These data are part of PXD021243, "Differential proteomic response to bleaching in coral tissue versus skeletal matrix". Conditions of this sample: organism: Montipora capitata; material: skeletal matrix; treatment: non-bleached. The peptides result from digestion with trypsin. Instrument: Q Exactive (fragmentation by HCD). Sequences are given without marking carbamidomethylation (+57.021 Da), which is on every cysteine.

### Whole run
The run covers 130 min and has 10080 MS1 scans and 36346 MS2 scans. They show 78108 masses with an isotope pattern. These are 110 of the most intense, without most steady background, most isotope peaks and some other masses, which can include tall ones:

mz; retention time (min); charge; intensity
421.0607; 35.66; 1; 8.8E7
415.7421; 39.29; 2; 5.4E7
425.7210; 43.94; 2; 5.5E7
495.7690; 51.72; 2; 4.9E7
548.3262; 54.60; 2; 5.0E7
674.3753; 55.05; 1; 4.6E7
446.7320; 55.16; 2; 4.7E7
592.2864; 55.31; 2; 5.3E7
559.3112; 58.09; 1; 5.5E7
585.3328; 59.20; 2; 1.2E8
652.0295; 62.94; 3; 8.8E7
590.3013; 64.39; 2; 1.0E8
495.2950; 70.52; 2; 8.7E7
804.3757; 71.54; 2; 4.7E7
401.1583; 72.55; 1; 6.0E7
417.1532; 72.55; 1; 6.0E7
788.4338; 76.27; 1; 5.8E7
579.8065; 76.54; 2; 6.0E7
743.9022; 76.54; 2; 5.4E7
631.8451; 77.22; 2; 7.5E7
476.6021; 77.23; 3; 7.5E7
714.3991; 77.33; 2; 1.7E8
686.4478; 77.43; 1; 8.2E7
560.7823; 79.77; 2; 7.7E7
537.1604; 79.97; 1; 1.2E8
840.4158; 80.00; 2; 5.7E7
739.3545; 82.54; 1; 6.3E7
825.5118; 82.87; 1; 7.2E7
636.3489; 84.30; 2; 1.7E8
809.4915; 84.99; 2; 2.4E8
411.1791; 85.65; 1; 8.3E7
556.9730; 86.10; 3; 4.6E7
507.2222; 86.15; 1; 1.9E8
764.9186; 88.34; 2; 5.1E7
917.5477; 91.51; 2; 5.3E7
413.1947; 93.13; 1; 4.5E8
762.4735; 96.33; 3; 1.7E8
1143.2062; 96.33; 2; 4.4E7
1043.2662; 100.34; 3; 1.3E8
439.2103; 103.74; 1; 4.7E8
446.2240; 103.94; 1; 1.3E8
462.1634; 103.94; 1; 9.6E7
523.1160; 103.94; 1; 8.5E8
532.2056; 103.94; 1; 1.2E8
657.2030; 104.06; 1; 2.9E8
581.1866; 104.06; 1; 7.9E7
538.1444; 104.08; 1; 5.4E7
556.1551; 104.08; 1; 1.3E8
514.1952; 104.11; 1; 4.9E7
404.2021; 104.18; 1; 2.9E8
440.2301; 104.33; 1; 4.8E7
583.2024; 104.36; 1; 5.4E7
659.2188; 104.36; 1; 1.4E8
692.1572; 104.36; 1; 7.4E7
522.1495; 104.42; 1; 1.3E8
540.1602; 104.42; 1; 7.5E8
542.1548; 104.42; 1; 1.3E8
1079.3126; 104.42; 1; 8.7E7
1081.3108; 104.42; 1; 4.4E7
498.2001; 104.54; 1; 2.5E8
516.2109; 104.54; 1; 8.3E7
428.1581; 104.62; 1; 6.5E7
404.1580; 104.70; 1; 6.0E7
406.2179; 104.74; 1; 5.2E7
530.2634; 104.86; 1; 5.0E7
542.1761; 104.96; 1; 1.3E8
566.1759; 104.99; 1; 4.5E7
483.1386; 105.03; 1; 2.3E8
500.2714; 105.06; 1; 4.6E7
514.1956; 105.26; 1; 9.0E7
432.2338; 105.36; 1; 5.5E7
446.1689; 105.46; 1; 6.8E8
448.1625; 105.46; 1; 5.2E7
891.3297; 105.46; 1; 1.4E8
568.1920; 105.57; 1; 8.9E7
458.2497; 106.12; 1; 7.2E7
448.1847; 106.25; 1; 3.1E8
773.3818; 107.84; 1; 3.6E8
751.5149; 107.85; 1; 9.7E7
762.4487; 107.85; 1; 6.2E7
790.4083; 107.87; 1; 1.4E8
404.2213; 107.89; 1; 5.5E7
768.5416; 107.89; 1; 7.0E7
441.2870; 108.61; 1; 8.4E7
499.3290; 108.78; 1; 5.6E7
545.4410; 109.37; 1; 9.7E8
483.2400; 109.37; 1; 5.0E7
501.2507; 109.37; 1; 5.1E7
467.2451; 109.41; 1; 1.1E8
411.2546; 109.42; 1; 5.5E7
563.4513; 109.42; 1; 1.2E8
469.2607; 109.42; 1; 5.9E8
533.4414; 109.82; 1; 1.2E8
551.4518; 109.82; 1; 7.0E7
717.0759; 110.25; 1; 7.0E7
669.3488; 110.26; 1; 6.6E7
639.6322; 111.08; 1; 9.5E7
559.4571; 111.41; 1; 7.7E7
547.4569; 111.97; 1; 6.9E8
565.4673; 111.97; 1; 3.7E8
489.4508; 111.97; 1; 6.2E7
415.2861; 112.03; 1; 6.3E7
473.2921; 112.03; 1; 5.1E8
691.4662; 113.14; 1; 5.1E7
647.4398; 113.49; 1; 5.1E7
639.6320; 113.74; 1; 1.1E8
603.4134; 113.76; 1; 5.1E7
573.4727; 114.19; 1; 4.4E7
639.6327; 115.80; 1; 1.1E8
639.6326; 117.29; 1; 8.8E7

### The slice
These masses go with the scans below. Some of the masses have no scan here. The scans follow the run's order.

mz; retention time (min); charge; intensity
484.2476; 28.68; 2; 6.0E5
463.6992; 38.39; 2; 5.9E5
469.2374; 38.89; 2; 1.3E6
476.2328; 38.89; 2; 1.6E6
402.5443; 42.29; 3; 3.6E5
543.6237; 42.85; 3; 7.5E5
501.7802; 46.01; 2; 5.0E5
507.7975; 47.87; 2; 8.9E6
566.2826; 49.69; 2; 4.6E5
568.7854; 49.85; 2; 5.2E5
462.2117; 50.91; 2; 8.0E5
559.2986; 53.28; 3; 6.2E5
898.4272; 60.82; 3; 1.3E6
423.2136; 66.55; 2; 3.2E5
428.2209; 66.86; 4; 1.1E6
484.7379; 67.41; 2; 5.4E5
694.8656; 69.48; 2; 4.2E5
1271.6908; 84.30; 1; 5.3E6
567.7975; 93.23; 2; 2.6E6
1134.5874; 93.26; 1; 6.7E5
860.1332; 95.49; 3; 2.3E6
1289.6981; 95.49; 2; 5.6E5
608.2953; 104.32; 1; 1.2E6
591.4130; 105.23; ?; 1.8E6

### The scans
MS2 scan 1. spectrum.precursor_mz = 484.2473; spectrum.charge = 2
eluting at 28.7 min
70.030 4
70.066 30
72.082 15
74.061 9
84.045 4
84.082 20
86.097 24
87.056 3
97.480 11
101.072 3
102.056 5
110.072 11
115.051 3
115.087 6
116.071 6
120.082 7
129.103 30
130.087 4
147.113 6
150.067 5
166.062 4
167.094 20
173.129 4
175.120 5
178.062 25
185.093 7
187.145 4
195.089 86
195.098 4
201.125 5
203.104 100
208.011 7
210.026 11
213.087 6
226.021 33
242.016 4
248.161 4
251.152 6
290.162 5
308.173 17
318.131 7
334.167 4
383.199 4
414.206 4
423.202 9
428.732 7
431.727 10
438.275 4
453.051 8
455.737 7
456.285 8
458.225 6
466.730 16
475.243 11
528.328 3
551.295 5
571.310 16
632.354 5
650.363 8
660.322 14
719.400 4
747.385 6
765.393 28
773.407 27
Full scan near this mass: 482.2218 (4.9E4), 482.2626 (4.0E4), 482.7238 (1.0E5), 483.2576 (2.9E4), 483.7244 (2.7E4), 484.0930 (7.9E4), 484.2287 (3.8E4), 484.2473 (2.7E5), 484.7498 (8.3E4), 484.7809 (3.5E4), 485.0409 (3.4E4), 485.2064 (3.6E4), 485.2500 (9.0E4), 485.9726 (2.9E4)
What each peak is: [(70.066, "immonium P"), (72.082, "immonium V"), (84.082, "immonium K-NH3"), (86.097, "immonium L/I"), (110.072, "immonium H"), (167.094, "a2"), (185.093, "y2-H2O"), (195.089, "b2"), (203.104, "y2"), (213.087, "int DP"), (251.152, "int HL"), (290.162, "b3-H2O"), (308.173, "b3"), (318.131, "y3"), (383.199, "b7²⁺"), (423.202, "b4"), (431.727, "b8²⁺"), (455.737, "y8²⁺"), (456.285, "int LDKV"), (458.225, "int DKVD"), (475.243, "p-H2O²⁺"), (551.295, "b5"), (632.354, "b6-H2O"), (650.363, "b6"), (660.322, "y6"), (747.385, "b7-H2O"), (765.393, "b7"), (773.407, "y7")]
Likeliest peptide: GHLDKVDPS 99%

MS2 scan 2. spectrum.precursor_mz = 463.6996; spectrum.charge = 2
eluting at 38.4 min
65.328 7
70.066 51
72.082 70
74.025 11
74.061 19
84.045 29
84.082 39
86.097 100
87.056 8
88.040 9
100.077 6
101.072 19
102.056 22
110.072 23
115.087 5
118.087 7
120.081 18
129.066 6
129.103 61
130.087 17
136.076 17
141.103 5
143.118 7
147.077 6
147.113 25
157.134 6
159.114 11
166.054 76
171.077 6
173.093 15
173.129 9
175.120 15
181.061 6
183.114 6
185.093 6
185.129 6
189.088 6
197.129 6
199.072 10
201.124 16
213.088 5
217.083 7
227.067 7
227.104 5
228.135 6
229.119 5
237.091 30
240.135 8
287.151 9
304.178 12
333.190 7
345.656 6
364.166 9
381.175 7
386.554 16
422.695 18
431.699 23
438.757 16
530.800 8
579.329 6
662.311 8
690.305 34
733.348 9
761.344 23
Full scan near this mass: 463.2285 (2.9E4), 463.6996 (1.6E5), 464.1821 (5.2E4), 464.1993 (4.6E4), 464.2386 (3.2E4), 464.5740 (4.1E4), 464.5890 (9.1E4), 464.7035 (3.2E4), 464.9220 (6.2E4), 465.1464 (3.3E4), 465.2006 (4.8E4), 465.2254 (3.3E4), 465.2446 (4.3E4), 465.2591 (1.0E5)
What each peak is: [(70.066, "immonium P"), (84.045, "immonium E-H2O"), (102.056, "immonium E"), (120.081, "immonium F"), (166.054, "y1"), (173.093, "y2-CH4SO"), (237.091, "y2"), (287.151, "b2-NH3"), (304.178, "b2"), (345.656, "b5²⁺"), (381.175, "b6²⁺"), (431.699, "p-CH4SO²⁺"), (662.311, "a5"), (690.305, "b5"), (733.348, "a6"), (761.344, "b6")]
Likeliest peptide: FRCPEAM[Oxidation] 85%; or anything else 15%

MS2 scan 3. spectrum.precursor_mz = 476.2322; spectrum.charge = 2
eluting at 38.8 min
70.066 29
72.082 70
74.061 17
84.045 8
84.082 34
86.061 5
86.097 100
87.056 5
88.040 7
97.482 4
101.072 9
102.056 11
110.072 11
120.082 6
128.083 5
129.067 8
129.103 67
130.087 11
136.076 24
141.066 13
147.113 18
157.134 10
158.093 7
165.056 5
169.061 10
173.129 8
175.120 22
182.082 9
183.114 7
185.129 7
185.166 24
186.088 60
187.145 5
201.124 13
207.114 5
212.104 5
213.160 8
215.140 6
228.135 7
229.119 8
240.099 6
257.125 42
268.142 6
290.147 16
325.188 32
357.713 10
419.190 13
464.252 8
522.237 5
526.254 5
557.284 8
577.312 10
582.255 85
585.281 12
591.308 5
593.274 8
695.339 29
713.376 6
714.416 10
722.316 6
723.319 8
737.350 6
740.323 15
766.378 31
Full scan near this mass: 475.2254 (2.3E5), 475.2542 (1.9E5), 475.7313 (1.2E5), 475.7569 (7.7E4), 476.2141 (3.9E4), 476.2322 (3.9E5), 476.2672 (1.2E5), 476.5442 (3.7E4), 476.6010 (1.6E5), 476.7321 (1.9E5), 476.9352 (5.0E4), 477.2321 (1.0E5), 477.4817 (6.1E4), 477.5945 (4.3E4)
What each peak is: [(84.045, "immonium E-H2O"), (86.097, "immonium L/I"), (87.056, "immonium N"), (88.040, "immonium D"), (102.056, "immonium E"), (136.076, "immonium Y"), (157.134, "int AI-CO"), (158.093, "a2"), (169.061, "b2-NH3"), (175.120, "y1"), (185.129, "int AI"), (186.088, "b2"), (240.099, "b3-NH3"), (257.125, "b3"), (290.147, "y2"), (419.190, "y3"), (582.255, "y4"), (695.339, "y5"), (766.378, "y6")]
Likeliest peptide: ANAIYEDR 99%

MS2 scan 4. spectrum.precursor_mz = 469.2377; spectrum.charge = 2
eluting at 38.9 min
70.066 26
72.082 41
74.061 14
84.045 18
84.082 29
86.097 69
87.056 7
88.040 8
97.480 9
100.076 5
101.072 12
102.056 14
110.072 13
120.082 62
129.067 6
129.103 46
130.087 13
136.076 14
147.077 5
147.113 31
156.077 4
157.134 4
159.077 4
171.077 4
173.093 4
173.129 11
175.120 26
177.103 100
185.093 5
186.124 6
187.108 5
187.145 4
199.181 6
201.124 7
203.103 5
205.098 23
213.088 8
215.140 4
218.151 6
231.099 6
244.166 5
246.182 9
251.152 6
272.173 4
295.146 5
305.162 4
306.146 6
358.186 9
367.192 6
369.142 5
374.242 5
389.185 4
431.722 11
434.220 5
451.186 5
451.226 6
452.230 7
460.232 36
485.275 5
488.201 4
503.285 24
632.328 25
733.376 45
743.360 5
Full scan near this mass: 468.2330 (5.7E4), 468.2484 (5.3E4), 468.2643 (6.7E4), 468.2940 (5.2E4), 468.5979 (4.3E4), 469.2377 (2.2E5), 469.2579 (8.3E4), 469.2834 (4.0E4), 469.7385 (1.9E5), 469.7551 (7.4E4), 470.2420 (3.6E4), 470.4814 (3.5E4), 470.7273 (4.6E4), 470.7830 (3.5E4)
What each peak is: [(72.082, "immonium V"), (74.061, "immonium T"), (84.045, "immonium E-H2O"), (84.082, "immonium K-NH3"), (101.072, "immonium Q"), (102.056, "immonium E"), (120.082, "immonium F"), (129.103, "y1-H2O"), (130.087, "y1-NH3"), (147.113, "y1"), (177.103, "a2"), (203.103, "int TE-CO"), (205.098, "b2"), (213.088, "int TE-H2O"), (231.099, "int TE"), (246.182, "y2"), (306.146, "b3"), (358.186, "y6-H2O²⁺"), (367.192, "y6²⁺"), (374.242, "y3"), (431.722, "y7-H2O²⁺"), (460.232, "p-H2O²⁺"), (485.275, "y4-H2O"), (488.201, "int TEEQ"), (503.285, "y4"), (632.328, "y5"), (733.376, "y6")]
Likeliest peptide: GFTEEQVK 99%

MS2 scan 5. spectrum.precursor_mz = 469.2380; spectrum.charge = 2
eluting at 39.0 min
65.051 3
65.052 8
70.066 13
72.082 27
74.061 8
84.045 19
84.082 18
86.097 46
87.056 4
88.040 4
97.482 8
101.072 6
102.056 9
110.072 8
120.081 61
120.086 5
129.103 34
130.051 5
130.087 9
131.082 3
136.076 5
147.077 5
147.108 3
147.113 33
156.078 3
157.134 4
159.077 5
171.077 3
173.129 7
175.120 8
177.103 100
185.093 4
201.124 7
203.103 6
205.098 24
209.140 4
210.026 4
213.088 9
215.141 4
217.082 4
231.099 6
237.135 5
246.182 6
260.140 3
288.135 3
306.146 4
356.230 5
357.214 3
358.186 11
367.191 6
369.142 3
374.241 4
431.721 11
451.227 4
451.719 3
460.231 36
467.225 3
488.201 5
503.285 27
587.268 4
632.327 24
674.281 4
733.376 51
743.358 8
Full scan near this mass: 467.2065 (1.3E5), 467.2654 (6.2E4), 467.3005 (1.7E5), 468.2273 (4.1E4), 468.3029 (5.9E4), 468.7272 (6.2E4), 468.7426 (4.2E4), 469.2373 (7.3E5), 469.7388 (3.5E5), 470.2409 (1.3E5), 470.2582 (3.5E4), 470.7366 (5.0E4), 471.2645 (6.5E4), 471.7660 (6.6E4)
The same precursor as scan 4 and at about the same time. Recurring here: that scan's b3, y1, y2, y3, y4, y5, y6 and y6²⁺.
What each peak is: [(72.082, "immonium V"), (74.061, "immonium T"), (84.045, "immonium E-H2O"), (84.082, "immonium K-NH3"), (101.072, "immonium Q"), (102.056, "immonium E"), (120.081, "immonium F"), (129.103, "y1-H2O"), (130.087, "y1-NH3"), (147.113, "y1"), (177.103, "a2"), (203.103, "int TE-CO"), (205.098, "b2"), (213.088, "int TE-H2O"), (231.099, "int TE"), (246.182, "y2"), (288.135, "b3-H2O"), (306.146, "b3"), (356.230, "y3-H2O"), (357.214, "y3-NH3"), (358.186, "y6-H2O²⁺"), (367.191, "y6²⁺"), (374.241, "y3"), (431.721, "y7-H2O²⁺"), (460.231, "p-H2O²⁺"), (488.201, "int TEEQ"), (503.285, "y4"), (632.327, "y5"), (674.281, "b6-H2O"), (733.376, "y6")]
Likeliest peptide: GFTEEQVK 95%

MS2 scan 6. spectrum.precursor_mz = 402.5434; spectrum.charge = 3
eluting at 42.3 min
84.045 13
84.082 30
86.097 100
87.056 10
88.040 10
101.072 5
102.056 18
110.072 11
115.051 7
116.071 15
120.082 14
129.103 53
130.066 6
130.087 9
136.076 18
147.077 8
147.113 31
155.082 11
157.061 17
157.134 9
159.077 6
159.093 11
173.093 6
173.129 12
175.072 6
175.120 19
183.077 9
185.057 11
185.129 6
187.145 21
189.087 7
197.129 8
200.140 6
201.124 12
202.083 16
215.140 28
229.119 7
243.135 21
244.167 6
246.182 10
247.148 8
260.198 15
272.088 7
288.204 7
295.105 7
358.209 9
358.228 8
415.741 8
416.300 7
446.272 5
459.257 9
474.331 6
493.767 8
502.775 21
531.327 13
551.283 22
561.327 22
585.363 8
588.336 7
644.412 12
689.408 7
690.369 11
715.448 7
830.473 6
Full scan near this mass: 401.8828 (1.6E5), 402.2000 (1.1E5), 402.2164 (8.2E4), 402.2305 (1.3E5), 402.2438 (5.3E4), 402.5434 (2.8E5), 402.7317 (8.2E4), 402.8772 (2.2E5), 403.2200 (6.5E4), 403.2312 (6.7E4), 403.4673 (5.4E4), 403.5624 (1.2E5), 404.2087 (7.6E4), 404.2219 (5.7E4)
What each peak is: [(84.082, "immonium K-NH3"), (86.097, "immonium L/I"), (87.056, "immonium N"), (88.040, "immonium D"), (175.120, "y1"), (185.057, "b2-NH3"), (200.140, "y3-NH3²⁺"), (202.083, "b2"), (272.088, "b3-NH3"), (288.204, "y2"), (358.228, "y6²⁺"), (415.741, "y7²⁺"), (416.300, "y3"), (459.257, "y8²⁺"), (493.767, "y9-H2O²⁺"), (502.775, "y9²⁺"), (531.327, "y4"), (551.283, "y10-NH3²⁺"), (644.412, "y5"), (715.448, "y6"), (830.473, "y7")]
Likeliest peptide: SNSSDALDKIR 99%

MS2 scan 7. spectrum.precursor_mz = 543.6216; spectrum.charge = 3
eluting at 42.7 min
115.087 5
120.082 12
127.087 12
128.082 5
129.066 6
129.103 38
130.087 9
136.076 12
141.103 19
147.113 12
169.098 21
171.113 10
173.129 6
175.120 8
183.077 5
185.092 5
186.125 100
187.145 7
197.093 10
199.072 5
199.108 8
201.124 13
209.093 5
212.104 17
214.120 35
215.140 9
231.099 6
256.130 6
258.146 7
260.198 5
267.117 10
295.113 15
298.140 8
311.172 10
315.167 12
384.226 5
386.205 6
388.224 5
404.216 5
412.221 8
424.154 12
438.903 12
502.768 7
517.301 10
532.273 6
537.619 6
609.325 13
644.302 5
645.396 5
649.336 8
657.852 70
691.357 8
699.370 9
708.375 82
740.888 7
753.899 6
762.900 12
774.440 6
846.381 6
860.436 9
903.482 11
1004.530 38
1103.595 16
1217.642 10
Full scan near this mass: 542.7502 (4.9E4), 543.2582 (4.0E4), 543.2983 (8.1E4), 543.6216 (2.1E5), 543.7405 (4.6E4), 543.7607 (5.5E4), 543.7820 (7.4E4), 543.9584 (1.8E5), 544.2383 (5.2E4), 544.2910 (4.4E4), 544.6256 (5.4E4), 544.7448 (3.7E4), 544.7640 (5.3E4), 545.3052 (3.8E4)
What each peak is: [(129.103, "y1-H2O"), (130.087, "y1-NH3"), (147.113, "y1"), (171.113, "int TP-CO"), (173.129, "int VT-CO"), (186.125, "a2"), (197.093, "b2-NH3"), (199.108, "int TP"), (201.124, "int VT"), (212.104, "int PN"), (214.120, "b2"), (231.099, "int TE"), (258.146, "y2-H2O"), (298.140, "b3-NH3"), (311.172, "int PNV"), (315.167, "b3"), (384.226, "a4"), (412.221, "b4"), (438.903, "y11³⁺"), (502.768, "y8²⁺"), (537.619, "p-H2O³⁺"), (609.325, "y10²⁺"), (645.396, "y5"), (649.336, "y11-NH3²⁺"), (657.852, "y11²⁺"), (699.370, "y12-H2O²⁺"), (708.375, "y12²⁺"), (774.440, "y6"), (903.482, "y7"), (1004.530, "y8"), (1103.595, "y9"), (1217.642, "y10")]
Likeliest peptide: NVTPNVTEEQLKEK 99%

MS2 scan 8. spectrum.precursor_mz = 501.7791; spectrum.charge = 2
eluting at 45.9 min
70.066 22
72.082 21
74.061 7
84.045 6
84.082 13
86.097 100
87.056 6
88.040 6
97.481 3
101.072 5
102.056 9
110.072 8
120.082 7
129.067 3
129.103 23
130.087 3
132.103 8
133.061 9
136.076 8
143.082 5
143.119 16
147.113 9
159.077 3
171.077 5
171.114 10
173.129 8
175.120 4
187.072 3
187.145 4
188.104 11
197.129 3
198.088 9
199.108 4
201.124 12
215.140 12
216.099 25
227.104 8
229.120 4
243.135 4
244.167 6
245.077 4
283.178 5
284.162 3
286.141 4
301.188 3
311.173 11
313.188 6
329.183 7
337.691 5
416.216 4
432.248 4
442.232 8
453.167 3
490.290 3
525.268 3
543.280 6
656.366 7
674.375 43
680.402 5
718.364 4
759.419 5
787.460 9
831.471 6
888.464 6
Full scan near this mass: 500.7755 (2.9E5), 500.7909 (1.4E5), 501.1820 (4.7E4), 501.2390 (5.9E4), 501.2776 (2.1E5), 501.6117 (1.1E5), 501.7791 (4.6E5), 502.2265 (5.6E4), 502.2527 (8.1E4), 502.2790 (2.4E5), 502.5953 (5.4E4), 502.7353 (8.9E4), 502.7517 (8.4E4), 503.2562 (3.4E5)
What each peak is: [(70.066, "immonium P"), (74.061, "immonium T"), (84.045, "immonium E-H2O"), (84.082, "immonium K-NH3"), (86.097, "immonium L/I"), (87.056, "a1"), (102.056, "immonium E"), (132.103, "y1"), (188.104, "a2"), (198.088, "b2-H2O"), (215.140, "y2-H2O"), (216.099, "b2"), (301.188, "a3"), (311.173, "b3-H2O"), (313.188, "int PSK"), (329.183, "b3"), (337.691, "y6²⁺"), (442.232, "int PSKE"), (490.290, "y4"), (543.280, "int PSKET"), (656.366, "y6-H2O"), (674.375, "y6"), (787.460, "y7")]
Likeliest peptide: NTLPSKETI 95%

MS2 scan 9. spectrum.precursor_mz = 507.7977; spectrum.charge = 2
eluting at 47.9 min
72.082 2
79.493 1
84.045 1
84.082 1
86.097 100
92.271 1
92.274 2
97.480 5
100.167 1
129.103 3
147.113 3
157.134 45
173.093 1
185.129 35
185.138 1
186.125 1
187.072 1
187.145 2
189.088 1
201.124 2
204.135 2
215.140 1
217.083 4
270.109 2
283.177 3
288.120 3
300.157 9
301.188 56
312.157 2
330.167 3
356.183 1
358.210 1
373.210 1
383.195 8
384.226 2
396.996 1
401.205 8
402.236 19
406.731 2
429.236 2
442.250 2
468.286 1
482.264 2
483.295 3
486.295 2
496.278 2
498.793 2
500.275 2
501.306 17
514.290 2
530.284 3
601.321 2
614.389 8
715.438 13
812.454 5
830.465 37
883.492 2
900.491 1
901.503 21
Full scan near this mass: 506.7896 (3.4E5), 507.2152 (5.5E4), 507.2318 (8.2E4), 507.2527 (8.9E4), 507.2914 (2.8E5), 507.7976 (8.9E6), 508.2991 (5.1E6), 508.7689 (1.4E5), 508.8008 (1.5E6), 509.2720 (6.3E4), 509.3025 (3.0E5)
What each peak is: [(72.082, "immonium V"), (84.082, "immonium K-NH3"), (86.097, "immonium L/I"), (129.103, "y1-H2O"), (147.113, "y1"), (157.134, "a2"), (185.129, "b2"), (186.125, "y2-H2O"), (204.135, "y2"), (283.177, "y3-H2O"), (301.188, "y3"), (358.210, "y4"), (900.491, "y9")]
Likeliest peptide: LAVSVWGPGK selected as M+1 75%; or anything else 25%

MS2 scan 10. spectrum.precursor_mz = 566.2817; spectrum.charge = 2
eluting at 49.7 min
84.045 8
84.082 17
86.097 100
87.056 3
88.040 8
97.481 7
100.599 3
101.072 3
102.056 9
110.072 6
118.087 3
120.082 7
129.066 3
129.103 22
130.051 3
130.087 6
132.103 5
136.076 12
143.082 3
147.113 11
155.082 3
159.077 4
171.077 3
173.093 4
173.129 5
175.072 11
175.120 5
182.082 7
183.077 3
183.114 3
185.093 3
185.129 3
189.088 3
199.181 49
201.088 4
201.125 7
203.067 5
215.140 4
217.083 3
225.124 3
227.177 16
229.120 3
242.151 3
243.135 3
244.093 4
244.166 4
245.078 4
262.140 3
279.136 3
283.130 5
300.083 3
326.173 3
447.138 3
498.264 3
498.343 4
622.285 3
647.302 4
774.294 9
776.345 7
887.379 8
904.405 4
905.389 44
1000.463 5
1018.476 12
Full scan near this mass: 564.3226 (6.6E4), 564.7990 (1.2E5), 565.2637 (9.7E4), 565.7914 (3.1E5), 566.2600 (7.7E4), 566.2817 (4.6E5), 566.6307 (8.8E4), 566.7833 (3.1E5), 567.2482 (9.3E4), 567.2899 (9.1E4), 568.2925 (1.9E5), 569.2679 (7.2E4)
What each peak is: [(84.045, "immonium E-H2O"), (86.097, "immonium L/I"), (88.040, "immonium D"), (102.056, "immonium E"), (132.103, "y1"), (199.181, "a2"), (215.140, "int IE-CO"), (217.083, "int ED-CO"), (225.124, "int IE-H2O"), (227.177, "b2"), (229.120, "y2-H2O"), (243.135, "int IE"), (245.078, "int ED"), (647.302, "y5"), (776.345, "y6"), (887.379, "y7-H2O"), (905.389, "y7"), (1000.463, "b8"), (1018.476, "y8")]
Likeliest peptide: IIEEREDDL 99%

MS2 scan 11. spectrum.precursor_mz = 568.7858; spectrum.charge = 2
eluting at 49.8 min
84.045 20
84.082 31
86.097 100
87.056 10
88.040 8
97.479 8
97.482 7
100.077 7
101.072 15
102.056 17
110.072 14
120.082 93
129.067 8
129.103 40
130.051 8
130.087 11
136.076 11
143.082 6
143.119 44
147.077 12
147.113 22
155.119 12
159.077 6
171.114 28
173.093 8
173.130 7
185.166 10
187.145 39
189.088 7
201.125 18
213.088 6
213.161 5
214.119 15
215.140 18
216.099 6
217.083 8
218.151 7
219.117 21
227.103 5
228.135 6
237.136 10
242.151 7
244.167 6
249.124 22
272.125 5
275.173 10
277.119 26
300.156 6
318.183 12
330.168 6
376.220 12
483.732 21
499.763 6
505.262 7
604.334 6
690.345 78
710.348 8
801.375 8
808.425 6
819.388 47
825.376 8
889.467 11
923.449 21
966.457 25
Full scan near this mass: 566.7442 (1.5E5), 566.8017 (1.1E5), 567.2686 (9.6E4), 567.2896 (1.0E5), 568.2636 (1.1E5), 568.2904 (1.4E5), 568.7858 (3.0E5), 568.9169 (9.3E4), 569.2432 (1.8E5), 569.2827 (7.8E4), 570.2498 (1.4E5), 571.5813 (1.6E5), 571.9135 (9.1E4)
What each peak is: [(84.045, "immonium E-H2O"), (84.082, "immonium K-NH3"), (86.097, "immonium L/I"), (101.072, "immonium Q"), (102.056, "immonium E"), (120.082, "immonium F"), (129.067, "int GA"), (129.103, "y1-H2O"), (130.087, "y1-NH3"), (143.119, "a2"), (147.113, "y1"), (159.077, "int TG"), (171.114, "b2"), (201.125, "y2-NH3"), (218.151, "y2"), (249.124, "int FE-CO"), (275.173, "y3"), (277.119, "int FE"), (318.183, "b3"), (376.220, "y4"), (483.732, "y9²⁺"), (505.262, "y5"), (690.345, "y7"), (801.375, "y8-H2O"), (819.388, "y8"), (966.457, "y9")]
Likeliest peptide: GLFEGQETGAK 99%

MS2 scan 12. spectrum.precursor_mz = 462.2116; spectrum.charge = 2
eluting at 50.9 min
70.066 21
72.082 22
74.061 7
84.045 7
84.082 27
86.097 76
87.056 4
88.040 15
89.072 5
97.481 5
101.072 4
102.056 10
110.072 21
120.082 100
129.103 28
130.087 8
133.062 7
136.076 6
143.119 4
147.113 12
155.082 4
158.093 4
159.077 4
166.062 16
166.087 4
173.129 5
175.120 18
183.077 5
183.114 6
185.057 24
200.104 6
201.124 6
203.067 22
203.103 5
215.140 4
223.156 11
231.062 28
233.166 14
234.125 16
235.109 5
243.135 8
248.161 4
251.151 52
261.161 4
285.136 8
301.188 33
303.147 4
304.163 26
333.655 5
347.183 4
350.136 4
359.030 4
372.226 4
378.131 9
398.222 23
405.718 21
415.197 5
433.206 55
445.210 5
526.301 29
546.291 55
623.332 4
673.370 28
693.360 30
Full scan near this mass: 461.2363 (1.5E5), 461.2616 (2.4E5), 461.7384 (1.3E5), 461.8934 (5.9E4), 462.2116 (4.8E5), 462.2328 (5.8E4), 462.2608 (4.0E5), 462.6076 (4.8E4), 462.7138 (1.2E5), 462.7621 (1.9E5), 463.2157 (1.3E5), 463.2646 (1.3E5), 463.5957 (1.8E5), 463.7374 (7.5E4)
What each peak is: [(84.045, "immonium E-H2O"), (86.097, "immonium L/I"), (88.040, "a1"), (102.056, "immonium E"), (120.082, "immonium F"), (158.093, "y1-NH3"), (175.120, "y1"), (203.067, "a2"), (215.140, "int IE-CO"), (231.062, "b2"), (233.166, "int FI-CO"), (243.135, "int IE"), (261.161, "int FI"), (304.163, "y2"), (347.183, "y5²⁺"), (350.136, "a3"), (378.131, "b3"), (415.197, "y3-H2O"), (433.206, "y3"), (546.291, "y4"), (693.360, "y5")]
Likeliest peptide: DDFIEER 98%

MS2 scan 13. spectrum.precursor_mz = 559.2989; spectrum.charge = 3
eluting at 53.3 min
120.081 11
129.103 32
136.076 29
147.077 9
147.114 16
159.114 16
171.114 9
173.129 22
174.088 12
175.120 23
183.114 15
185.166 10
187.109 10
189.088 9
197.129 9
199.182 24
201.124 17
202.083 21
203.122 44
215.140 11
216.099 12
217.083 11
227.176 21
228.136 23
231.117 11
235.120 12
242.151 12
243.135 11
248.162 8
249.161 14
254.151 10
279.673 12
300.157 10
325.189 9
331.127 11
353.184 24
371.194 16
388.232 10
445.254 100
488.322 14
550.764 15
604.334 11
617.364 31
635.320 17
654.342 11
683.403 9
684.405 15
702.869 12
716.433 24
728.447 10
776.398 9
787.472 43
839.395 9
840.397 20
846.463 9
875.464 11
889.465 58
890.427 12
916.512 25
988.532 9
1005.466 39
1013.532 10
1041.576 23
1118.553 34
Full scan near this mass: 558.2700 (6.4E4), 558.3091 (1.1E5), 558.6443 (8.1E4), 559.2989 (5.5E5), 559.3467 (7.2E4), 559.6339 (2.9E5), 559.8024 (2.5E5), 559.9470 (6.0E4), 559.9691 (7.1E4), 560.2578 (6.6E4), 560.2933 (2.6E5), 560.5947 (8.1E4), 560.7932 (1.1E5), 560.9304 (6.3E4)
What each peak is: [(173.129, "a2"), (175.120, "y1"), (183.114, "b2-H2O"), (201.124, "b2"), (254.151, "b3-H2O"), (279.673, "y5²⁺"), (388.232, "y3"), (445.254, "y4"), (635.320, "b6"), (654.342, "y12²⁺"), (702.869, "y13²⁺"), (728.447, "y7"), (1005.466, "b10"), (1041.576, "y10"), (1118.553, "b11")]
Likeliest peptide: VTAPHEPTDGIIGVNR 99%

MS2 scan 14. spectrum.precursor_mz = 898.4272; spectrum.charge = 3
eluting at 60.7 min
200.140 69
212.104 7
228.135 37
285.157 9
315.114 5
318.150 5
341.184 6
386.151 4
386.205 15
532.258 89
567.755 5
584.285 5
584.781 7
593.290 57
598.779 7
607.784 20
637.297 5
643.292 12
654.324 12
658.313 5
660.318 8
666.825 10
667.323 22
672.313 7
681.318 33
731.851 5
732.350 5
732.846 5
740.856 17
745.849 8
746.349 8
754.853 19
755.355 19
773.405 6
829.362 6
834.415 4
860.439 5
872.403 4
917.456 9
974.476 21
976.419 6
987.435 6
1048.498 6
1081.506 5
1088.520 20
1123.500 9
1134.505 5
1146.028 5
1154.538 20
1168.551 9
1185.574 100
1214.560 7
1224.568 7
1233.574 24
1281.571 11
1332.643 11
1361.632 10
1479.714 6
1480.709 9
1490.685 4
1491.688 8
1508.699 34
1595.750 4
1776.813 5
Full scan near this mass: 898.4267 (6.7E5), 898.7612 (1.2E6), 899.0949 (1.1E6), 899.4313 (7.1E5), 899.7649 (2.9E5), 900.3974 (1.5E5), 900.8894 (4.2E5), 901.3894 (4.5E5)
What each peak is: no ion series assigned
Likeliest peptide: none found

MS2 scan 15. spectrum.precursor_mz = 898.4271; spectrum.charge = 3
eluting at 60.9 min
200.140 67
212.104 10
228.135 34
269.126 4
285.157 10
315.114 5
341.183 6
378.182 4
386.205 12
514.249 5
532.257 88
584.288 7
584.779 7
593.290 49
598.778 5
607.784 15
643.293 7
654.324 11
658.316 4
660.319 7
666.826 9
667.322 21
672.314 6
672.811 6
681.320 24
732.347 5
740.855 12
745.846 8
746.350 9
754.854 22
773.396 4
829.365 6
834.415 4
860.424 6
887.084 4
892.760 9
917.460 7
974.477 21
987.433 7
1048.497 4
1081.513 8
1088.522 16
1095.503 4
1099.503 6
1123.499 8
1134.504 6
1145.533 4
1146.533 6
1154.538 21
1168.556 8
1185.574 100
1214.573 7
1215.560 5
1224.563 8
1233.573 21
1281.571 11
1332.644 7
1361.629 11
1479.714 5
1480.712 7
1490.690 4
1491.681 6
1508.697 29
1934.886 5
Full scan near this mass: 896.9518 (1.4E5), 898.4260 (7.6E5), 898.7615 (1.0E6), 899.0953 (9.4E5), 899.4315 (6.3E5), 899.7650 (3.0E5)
What each peak is: no ion series assigned
Likeliest peptide: unidentified

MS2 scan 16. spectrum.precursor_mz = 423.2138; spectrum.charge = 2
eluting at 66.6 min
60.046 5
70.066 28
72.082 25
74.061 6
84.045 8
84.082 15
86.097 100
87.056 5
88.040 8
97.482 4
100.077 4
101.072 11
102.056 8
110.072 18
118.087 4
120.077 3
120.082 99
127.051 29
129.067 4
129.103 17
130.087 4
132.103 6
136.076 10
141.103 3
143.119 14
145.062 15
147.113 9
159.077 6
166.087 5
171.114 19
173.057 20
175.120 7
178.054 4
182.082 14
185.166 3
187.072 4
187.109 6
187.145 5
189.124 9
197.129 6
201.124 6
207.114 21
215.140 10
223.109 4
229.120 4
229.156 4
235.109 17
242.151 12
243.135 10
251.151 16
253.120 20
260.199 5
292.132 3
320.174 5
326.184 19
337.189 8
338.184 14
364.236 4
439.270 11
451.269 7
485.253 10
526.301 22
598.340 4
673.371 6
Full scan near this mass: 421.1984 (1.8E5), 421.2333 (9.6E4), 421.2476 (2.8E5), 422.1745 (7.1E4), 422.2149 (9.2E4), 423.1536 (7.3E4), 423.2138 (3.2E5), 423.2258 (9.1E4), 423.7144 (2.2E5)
What each peak is: [(60.046, "immonium S"), (86.097, "immonium L/I"), (88.040, "immonium D"), (110.072, "immonium H"), (120.082, "immonium F"), (145.062, "a2"), (171.114, "y2-H2O"), (173.057, "b2"), (189.124, "y2"), (201.124, "int SI"), (207.114, "int FS-CO"), (235.109, "int FS"), (251.151, "int IH"), (292.132, "a3"), (320.174, "int SIH-H2O"), (326.184, "y3"), (337.189, "y6²⁺"), (338.184, "int SIH"), (364.236, "int IHI"), (439.270, "y4"), (451.269, "int SIHI"), (485.253, "int FSIH"), (526.301, "y5"), (673.371, "y6")]
Likeliest peptide: GDFSIHIG 80%; or anything else 20%

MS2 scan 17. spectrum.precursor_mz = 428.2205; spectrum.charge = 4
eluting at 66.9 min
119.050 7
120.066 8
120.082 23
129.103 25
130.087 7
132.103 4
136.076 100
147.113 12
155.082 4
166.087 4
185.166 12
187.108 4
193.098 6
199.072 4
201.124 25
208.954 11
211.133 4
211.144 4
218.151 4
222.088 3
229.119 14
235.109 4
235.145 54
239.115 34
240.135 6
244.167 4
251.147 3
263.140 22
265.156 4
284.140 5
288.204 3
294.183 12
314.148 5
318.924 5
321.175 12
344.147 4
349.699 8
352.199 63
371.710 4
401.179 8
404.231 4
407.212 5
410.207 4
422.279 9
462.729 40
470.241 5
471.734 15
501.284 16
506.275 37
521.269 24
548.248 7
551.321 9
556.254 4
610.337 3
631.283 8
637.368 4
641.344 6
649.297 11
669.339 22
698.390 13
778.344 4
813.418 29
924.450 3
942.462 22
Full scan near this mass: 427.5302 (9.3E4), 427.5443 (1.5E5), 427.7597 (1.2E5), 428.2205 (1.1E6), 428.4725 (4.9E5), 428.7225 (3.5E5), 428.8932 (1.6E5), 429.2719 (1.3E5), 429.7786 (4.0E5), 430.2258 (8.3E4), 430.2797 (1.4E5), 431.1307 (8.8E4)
What each peak is: [(120.082, "immonium F"), (129.103, "y1-H2O"), (130.087, "y1-NH3"), (136.076, "immonium Y"), (147.113, "y1"), (155.082, "int PG"), (201.124, "int VE-CO"), (211.144, "int LP"), (229.119, "int VE"), (235.145, "int YV-CO"), (239.115, "b2"), (263.140, "int YV"), (294.183, "y2"), (344.147, "int VED"), (349.699, "y5²⁺"), (352.199, "b3"), (407.212, "y6²⁺"), (422.279, "y3"), (462.729, "y7-H2O²⁺"), (471.734, "y7²⁺"), (506.275, "b5"), (521.269, "y8²⁺"), (551.321, "y4"), (641.344, "a6"), (669.339, "b6"), (698.390, "y5"), (813.418, "y6"), (924.450, "y7-H2O"), (942.462, "y7")]
Likeliest peptide: THLPGYVEDFEKFK 99%

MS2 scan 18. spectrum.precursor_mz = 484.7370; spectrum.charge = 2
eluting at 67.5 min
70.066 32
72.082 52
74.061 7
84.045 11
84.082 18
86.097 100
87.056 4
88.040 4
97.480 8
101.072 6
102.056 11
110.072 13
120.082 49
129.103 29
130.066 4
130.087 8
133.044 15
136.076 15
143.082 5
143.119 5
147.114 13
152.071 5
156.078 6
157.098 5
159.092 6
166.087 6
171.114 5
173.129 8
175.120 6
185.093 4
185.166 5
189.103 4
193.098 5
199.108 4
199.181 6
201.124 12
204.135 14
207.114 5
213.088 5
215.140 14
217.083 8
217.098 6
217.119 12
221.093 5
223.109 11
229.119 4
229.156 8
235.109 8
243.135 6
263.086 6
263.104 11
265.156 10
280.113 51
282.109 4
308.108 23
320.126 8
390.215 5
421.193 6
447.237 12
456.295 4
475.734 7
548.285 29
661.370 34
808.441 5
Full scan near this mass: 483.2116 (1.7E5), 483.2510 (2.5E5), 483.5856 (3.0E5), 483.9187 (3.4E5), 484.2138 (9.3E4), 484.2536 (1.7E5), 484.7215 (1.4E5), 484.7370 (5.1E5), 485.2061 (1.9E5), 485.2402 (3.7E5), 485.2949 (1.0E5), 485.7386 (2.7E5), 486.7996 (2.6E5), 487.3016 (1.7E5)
What each peak is: [(74.061, "immonium T"), (84.082, "immonium K-NH3"), (86.097, "immonium L/I"), (120.082, "immonium F"), (129.103, "y1-H2O"), (130.087, "y1-NH3"), (133.044, "a1"), (147.114, "y1"), (159.092, "immonium W"), (204.135, "y2"), (215.140, "int IT"), (280.113, "a2"), (308.108, "b2"), (390.215, "y3"), (421.193, "b3"), (447.237, "y4"), (475.734, "p-H2O²⁺"), (548.285, "y5"), (661.370, "y6"), (808.441, "y7")]
Likeliest peptide: CFITGWGK 98%

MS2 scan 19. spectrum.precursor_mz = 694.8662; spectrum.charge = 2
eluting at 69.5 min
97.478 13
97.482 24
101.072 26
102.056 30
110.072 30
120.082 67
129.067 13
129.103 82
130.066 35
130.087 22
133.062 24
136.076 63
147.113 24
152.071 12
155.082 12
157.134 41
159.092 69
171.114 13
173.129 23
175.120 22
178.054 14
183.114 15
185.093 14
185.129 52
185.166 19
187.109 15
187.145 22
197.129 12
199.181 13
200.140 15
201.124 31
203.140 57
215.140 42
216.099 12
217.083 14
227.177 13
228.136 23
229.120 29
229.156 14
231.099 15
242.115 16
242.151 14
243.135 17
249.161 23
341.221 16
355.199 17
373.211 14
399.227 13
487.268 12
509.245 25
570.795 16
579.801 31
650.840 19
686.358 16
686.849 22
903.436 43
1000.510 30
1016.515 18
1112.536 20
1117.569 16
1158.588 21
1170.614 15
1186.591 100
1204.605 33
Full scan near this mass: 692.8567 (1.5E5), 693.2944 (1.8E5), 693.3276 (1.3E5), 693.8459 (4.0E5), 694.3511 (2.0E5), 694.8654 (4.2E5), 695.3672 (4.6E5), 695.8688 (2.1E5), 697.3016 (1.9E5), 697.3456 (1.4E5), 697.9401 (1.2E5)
What each peak is: [(102.056, "immonium E"), (157.134, "a2"), (159.092, "immonium W"), (185.129, "b2"), (203.140, "y2"), (355.199, "b4-H2O"), (373.211, "b4"), (686.358, "p-NH3²⁺"), (903.436, "y8"), (1000.510, "b10"), (1016.515, "y9"), (1117.569, "y10"), (1186.591, "b11"), (1204.605, "y11")]
Likeliest peptide: IASTIGRDEGWLA 99%

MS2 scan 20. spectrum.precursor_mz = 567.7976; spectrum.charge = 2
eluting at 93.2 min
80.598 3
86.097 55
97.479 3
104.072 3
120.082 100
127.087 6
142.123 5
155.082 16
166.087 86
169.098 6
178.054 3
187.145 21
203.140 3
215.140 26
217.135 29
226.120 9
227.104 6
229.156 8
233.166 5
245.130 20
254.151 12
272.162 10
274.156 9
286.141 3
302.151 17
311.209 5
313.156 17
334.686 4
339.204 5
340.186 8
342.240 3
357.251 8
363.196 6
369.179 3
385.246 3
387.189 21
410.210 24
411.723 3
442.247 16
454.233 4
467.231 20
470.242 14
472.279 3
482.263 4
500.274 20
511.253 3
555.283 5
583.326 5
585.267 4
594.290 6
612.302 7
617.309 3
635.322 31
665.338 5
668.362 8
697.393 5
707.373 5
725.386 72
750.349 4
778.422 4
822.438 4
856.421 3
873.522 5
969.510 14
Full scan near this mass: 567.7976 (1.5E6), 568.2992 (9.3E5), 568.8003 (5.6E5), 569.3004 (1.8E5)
What each peak is: [(86.097, "immonium L/I"), (120.082, "immonium F"), (127.087, "int GP-CO"), (155.082, "int GP"), (166.087, "y1"), (169.098, "int PA"), (187.145, "a2"), (215.140, "b2"), (217.135, "int PF-CO"), (226.120, "int PAG"), (245.130, "int PF"), (254.151, "b3-H2O"), (272.162, "b3"), (286.141, "int GLD"), (302.151, "int GPF"), (313.156, "y2"), (357.251, "a4"), (385.246, "b4"), (387.189, "int TGLD"), (410.210, "y3"), (467.231, "y4"), (470.242, "int PAGPF"), (472.279, "a5"), (482.263, "b5-H2O"), (500.274, "b5"), (635.322, "y6"), (668.362, "b7"), (697.393, "a8"), (707.373, "b8-H2O"), (725.386, "b8"), (750.349, "y7"), (822.438, "b9"), (969.510, "b10")]
Likeliest peptide: ITGLDPAGPFF 99%

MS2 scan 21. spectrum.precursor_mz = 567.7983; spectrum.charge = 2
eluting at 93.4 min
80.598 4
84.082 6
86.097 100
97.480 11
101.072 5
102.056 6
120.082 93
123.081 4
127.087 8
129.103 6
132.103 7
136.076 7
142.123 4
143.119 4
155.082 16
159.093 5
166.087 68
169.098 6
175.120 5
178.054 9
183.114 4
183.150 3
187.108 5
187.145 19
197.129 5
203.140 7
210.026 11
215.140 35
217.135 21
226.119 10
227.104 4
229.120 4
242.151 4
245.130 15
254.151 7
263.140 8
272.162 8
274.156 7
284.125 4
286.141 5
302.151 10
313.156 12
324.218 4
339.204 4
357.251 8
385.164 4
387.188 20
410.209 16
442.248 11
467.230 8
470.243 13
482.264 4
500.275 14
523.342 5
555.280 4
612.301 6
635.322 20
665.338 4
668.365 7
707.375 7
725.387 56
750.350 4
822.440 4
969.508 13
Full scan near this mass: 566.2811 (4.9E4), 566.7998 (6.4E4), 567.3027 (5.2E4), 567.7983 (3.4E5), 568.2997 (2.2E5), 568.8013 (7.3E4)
Same precursor as scan 20 and at about the same time. Shared peaks include scan 20's b9, b10, y1, y2, y3, y4, y6 and y7.
What each peak is: [(86.097, "immonium L/I"), (120.082, "immonium F"), (127.087, "int GP-CO"), (155.082, "int GP"), (166.087, "y1"), (169.098, "int PA"), (187.145, "a2"), (197.129, "b2-H2O"), (215.140, "b2"), (217.135, "int PF-CO"), (226.119, "int PAG"), (229.120, "int LD"), (245.130, "int PF"), (254.151, "b3-H2O"), (272.162, "b3"), (284.125, "int DPA"), (286.141, "int GLD"), (302.151, "int GPF"), (313.156, "y2"), (387.188, "int TGLD"), (410.209, "y3"), (467.230, "y4"), (470.243, "int PAGPF"), (482.264, "b5-H2O"), (500.275, "b5"), (635.322, "y6"), (668.365, "b7"), (707.375, "b8-H2O"), (725.387, "b8"), (750.350, "y7"), (822.440, "b9"), (969.508, "b10")]
Likeliest peptide: ITGLDPAGPFF 99%

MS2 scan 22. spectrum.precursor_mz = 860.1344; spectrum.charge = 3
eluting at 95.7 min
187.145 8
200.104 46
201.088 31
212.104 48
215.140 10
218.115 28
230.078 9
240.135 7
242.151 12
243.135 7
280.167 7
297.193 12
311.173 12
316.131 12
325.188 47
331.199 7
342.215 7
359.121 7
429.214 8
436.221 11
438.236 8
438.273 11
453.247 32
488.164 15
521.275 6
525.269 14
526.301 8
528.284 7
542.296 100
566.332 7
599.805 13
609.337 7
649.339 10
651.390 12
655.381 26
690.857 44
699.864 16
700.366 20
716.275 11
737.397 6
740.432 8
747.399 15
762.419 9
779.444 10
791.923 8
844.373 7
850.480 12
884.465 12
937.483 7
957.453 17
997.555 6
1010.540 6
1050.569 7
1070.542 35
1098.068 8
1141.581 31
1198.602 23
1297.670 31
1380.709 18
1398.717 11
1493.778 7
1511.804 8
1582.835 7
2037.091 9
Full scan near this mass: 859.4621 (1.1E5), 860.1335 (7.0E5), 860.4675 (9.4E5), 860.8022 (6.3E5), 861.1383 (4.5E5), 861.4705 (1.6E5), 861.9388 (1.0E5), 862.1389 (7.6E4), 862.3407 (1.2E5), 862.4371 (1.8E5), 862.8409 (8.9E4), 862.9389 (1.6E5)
What each peak is: [(187.145, "int TI-CO"), (200.104, "y2-H2O"), (201.088, "y2-NH3"), (212.104, "int PN"), (215.140, "int TI"), (218.115, "y2"), (230.078, "b2"), (242.151, "int IQ"), (243.135, "int EL"), (325.188, "int LPN"), (331.199, "y3"), (359.121, "b3"), (438.273, "int LPNI"), (453.247, "int PNIQ"), (488.164, "b4"), (525.269, "y5-NH3"), (542.296, "y5"), (599.805, "b11²⁺"), (649.339, "b12²⁺"), (655.381, "y6"), (690.857, "b13-H2O²⁺"), (699.864, "b13²⁺"), (700.366, "b13²⁺ M+1"), (716.275, "b6"), (747.399, "b14-H2O²⁺"), (791.923, "b15²⁺"), (844.373, "b7"), (884.465, "b17²⁺"), (957.453, "b8"), (1010.540, "b20-NH3²⁺"), (1050.569, "y11-NH3"), (1070.542, "b9"), (1141.581, "b10"), (1198.602, "b11"), (1297.670, "b12"), (1380.709, "b13-H2O"), (1398.717, "b13"), (1511.804, "b14"), (1582.835, "b15"), (2037.091, "b20")]
Likeliest peptide: NDEELN[Deamidated]KLLAGVTIAQGGVLPNIQA 98%

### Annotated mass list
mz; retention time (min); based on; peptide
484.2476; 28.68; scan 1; GHLDKVDPS
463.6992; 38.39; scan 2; FRCPEAM[Oxidation]
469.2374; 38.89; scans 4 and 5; GFTEEQVK
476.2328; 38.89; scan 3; ANAIYEDR
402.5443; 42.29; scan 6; SNSSDALDKIR
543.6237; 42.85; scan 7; NVTPNVTEEQLKEK
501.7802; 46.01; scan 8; NTLPSKETI
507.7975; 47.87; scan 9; LAVSVWGPGK selected as M+1 (uncertain)
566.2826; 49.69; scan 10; IIEEREDDL
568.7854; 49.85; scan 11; GLFEGQETGAK
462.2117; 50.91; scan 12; DDFIEER
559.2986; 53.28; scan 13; VTAPHEPTDGIIGVNR
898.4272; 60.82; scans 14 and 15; no label
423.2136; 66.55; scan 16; GDFSIHIG (uncertain)
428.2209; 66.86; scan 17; THLPGYVEDFEKFK
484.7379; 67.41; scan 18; CFITGWGK
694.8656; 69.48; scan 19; IASTIGRDEGWLA
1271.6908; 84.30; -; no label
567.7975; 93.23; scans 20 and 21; ITGLDPAGPFF
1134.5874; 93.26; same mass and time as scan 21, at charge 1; ITGLDPAGPFF
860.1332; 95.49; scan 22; NDEELN[Deamidated]KLLAGVTIAQGGVLPNIQA
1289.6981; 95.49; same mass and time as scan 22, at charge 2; NDEELN[Deamidated]KLLAGVTIAQGGVLPNIQA
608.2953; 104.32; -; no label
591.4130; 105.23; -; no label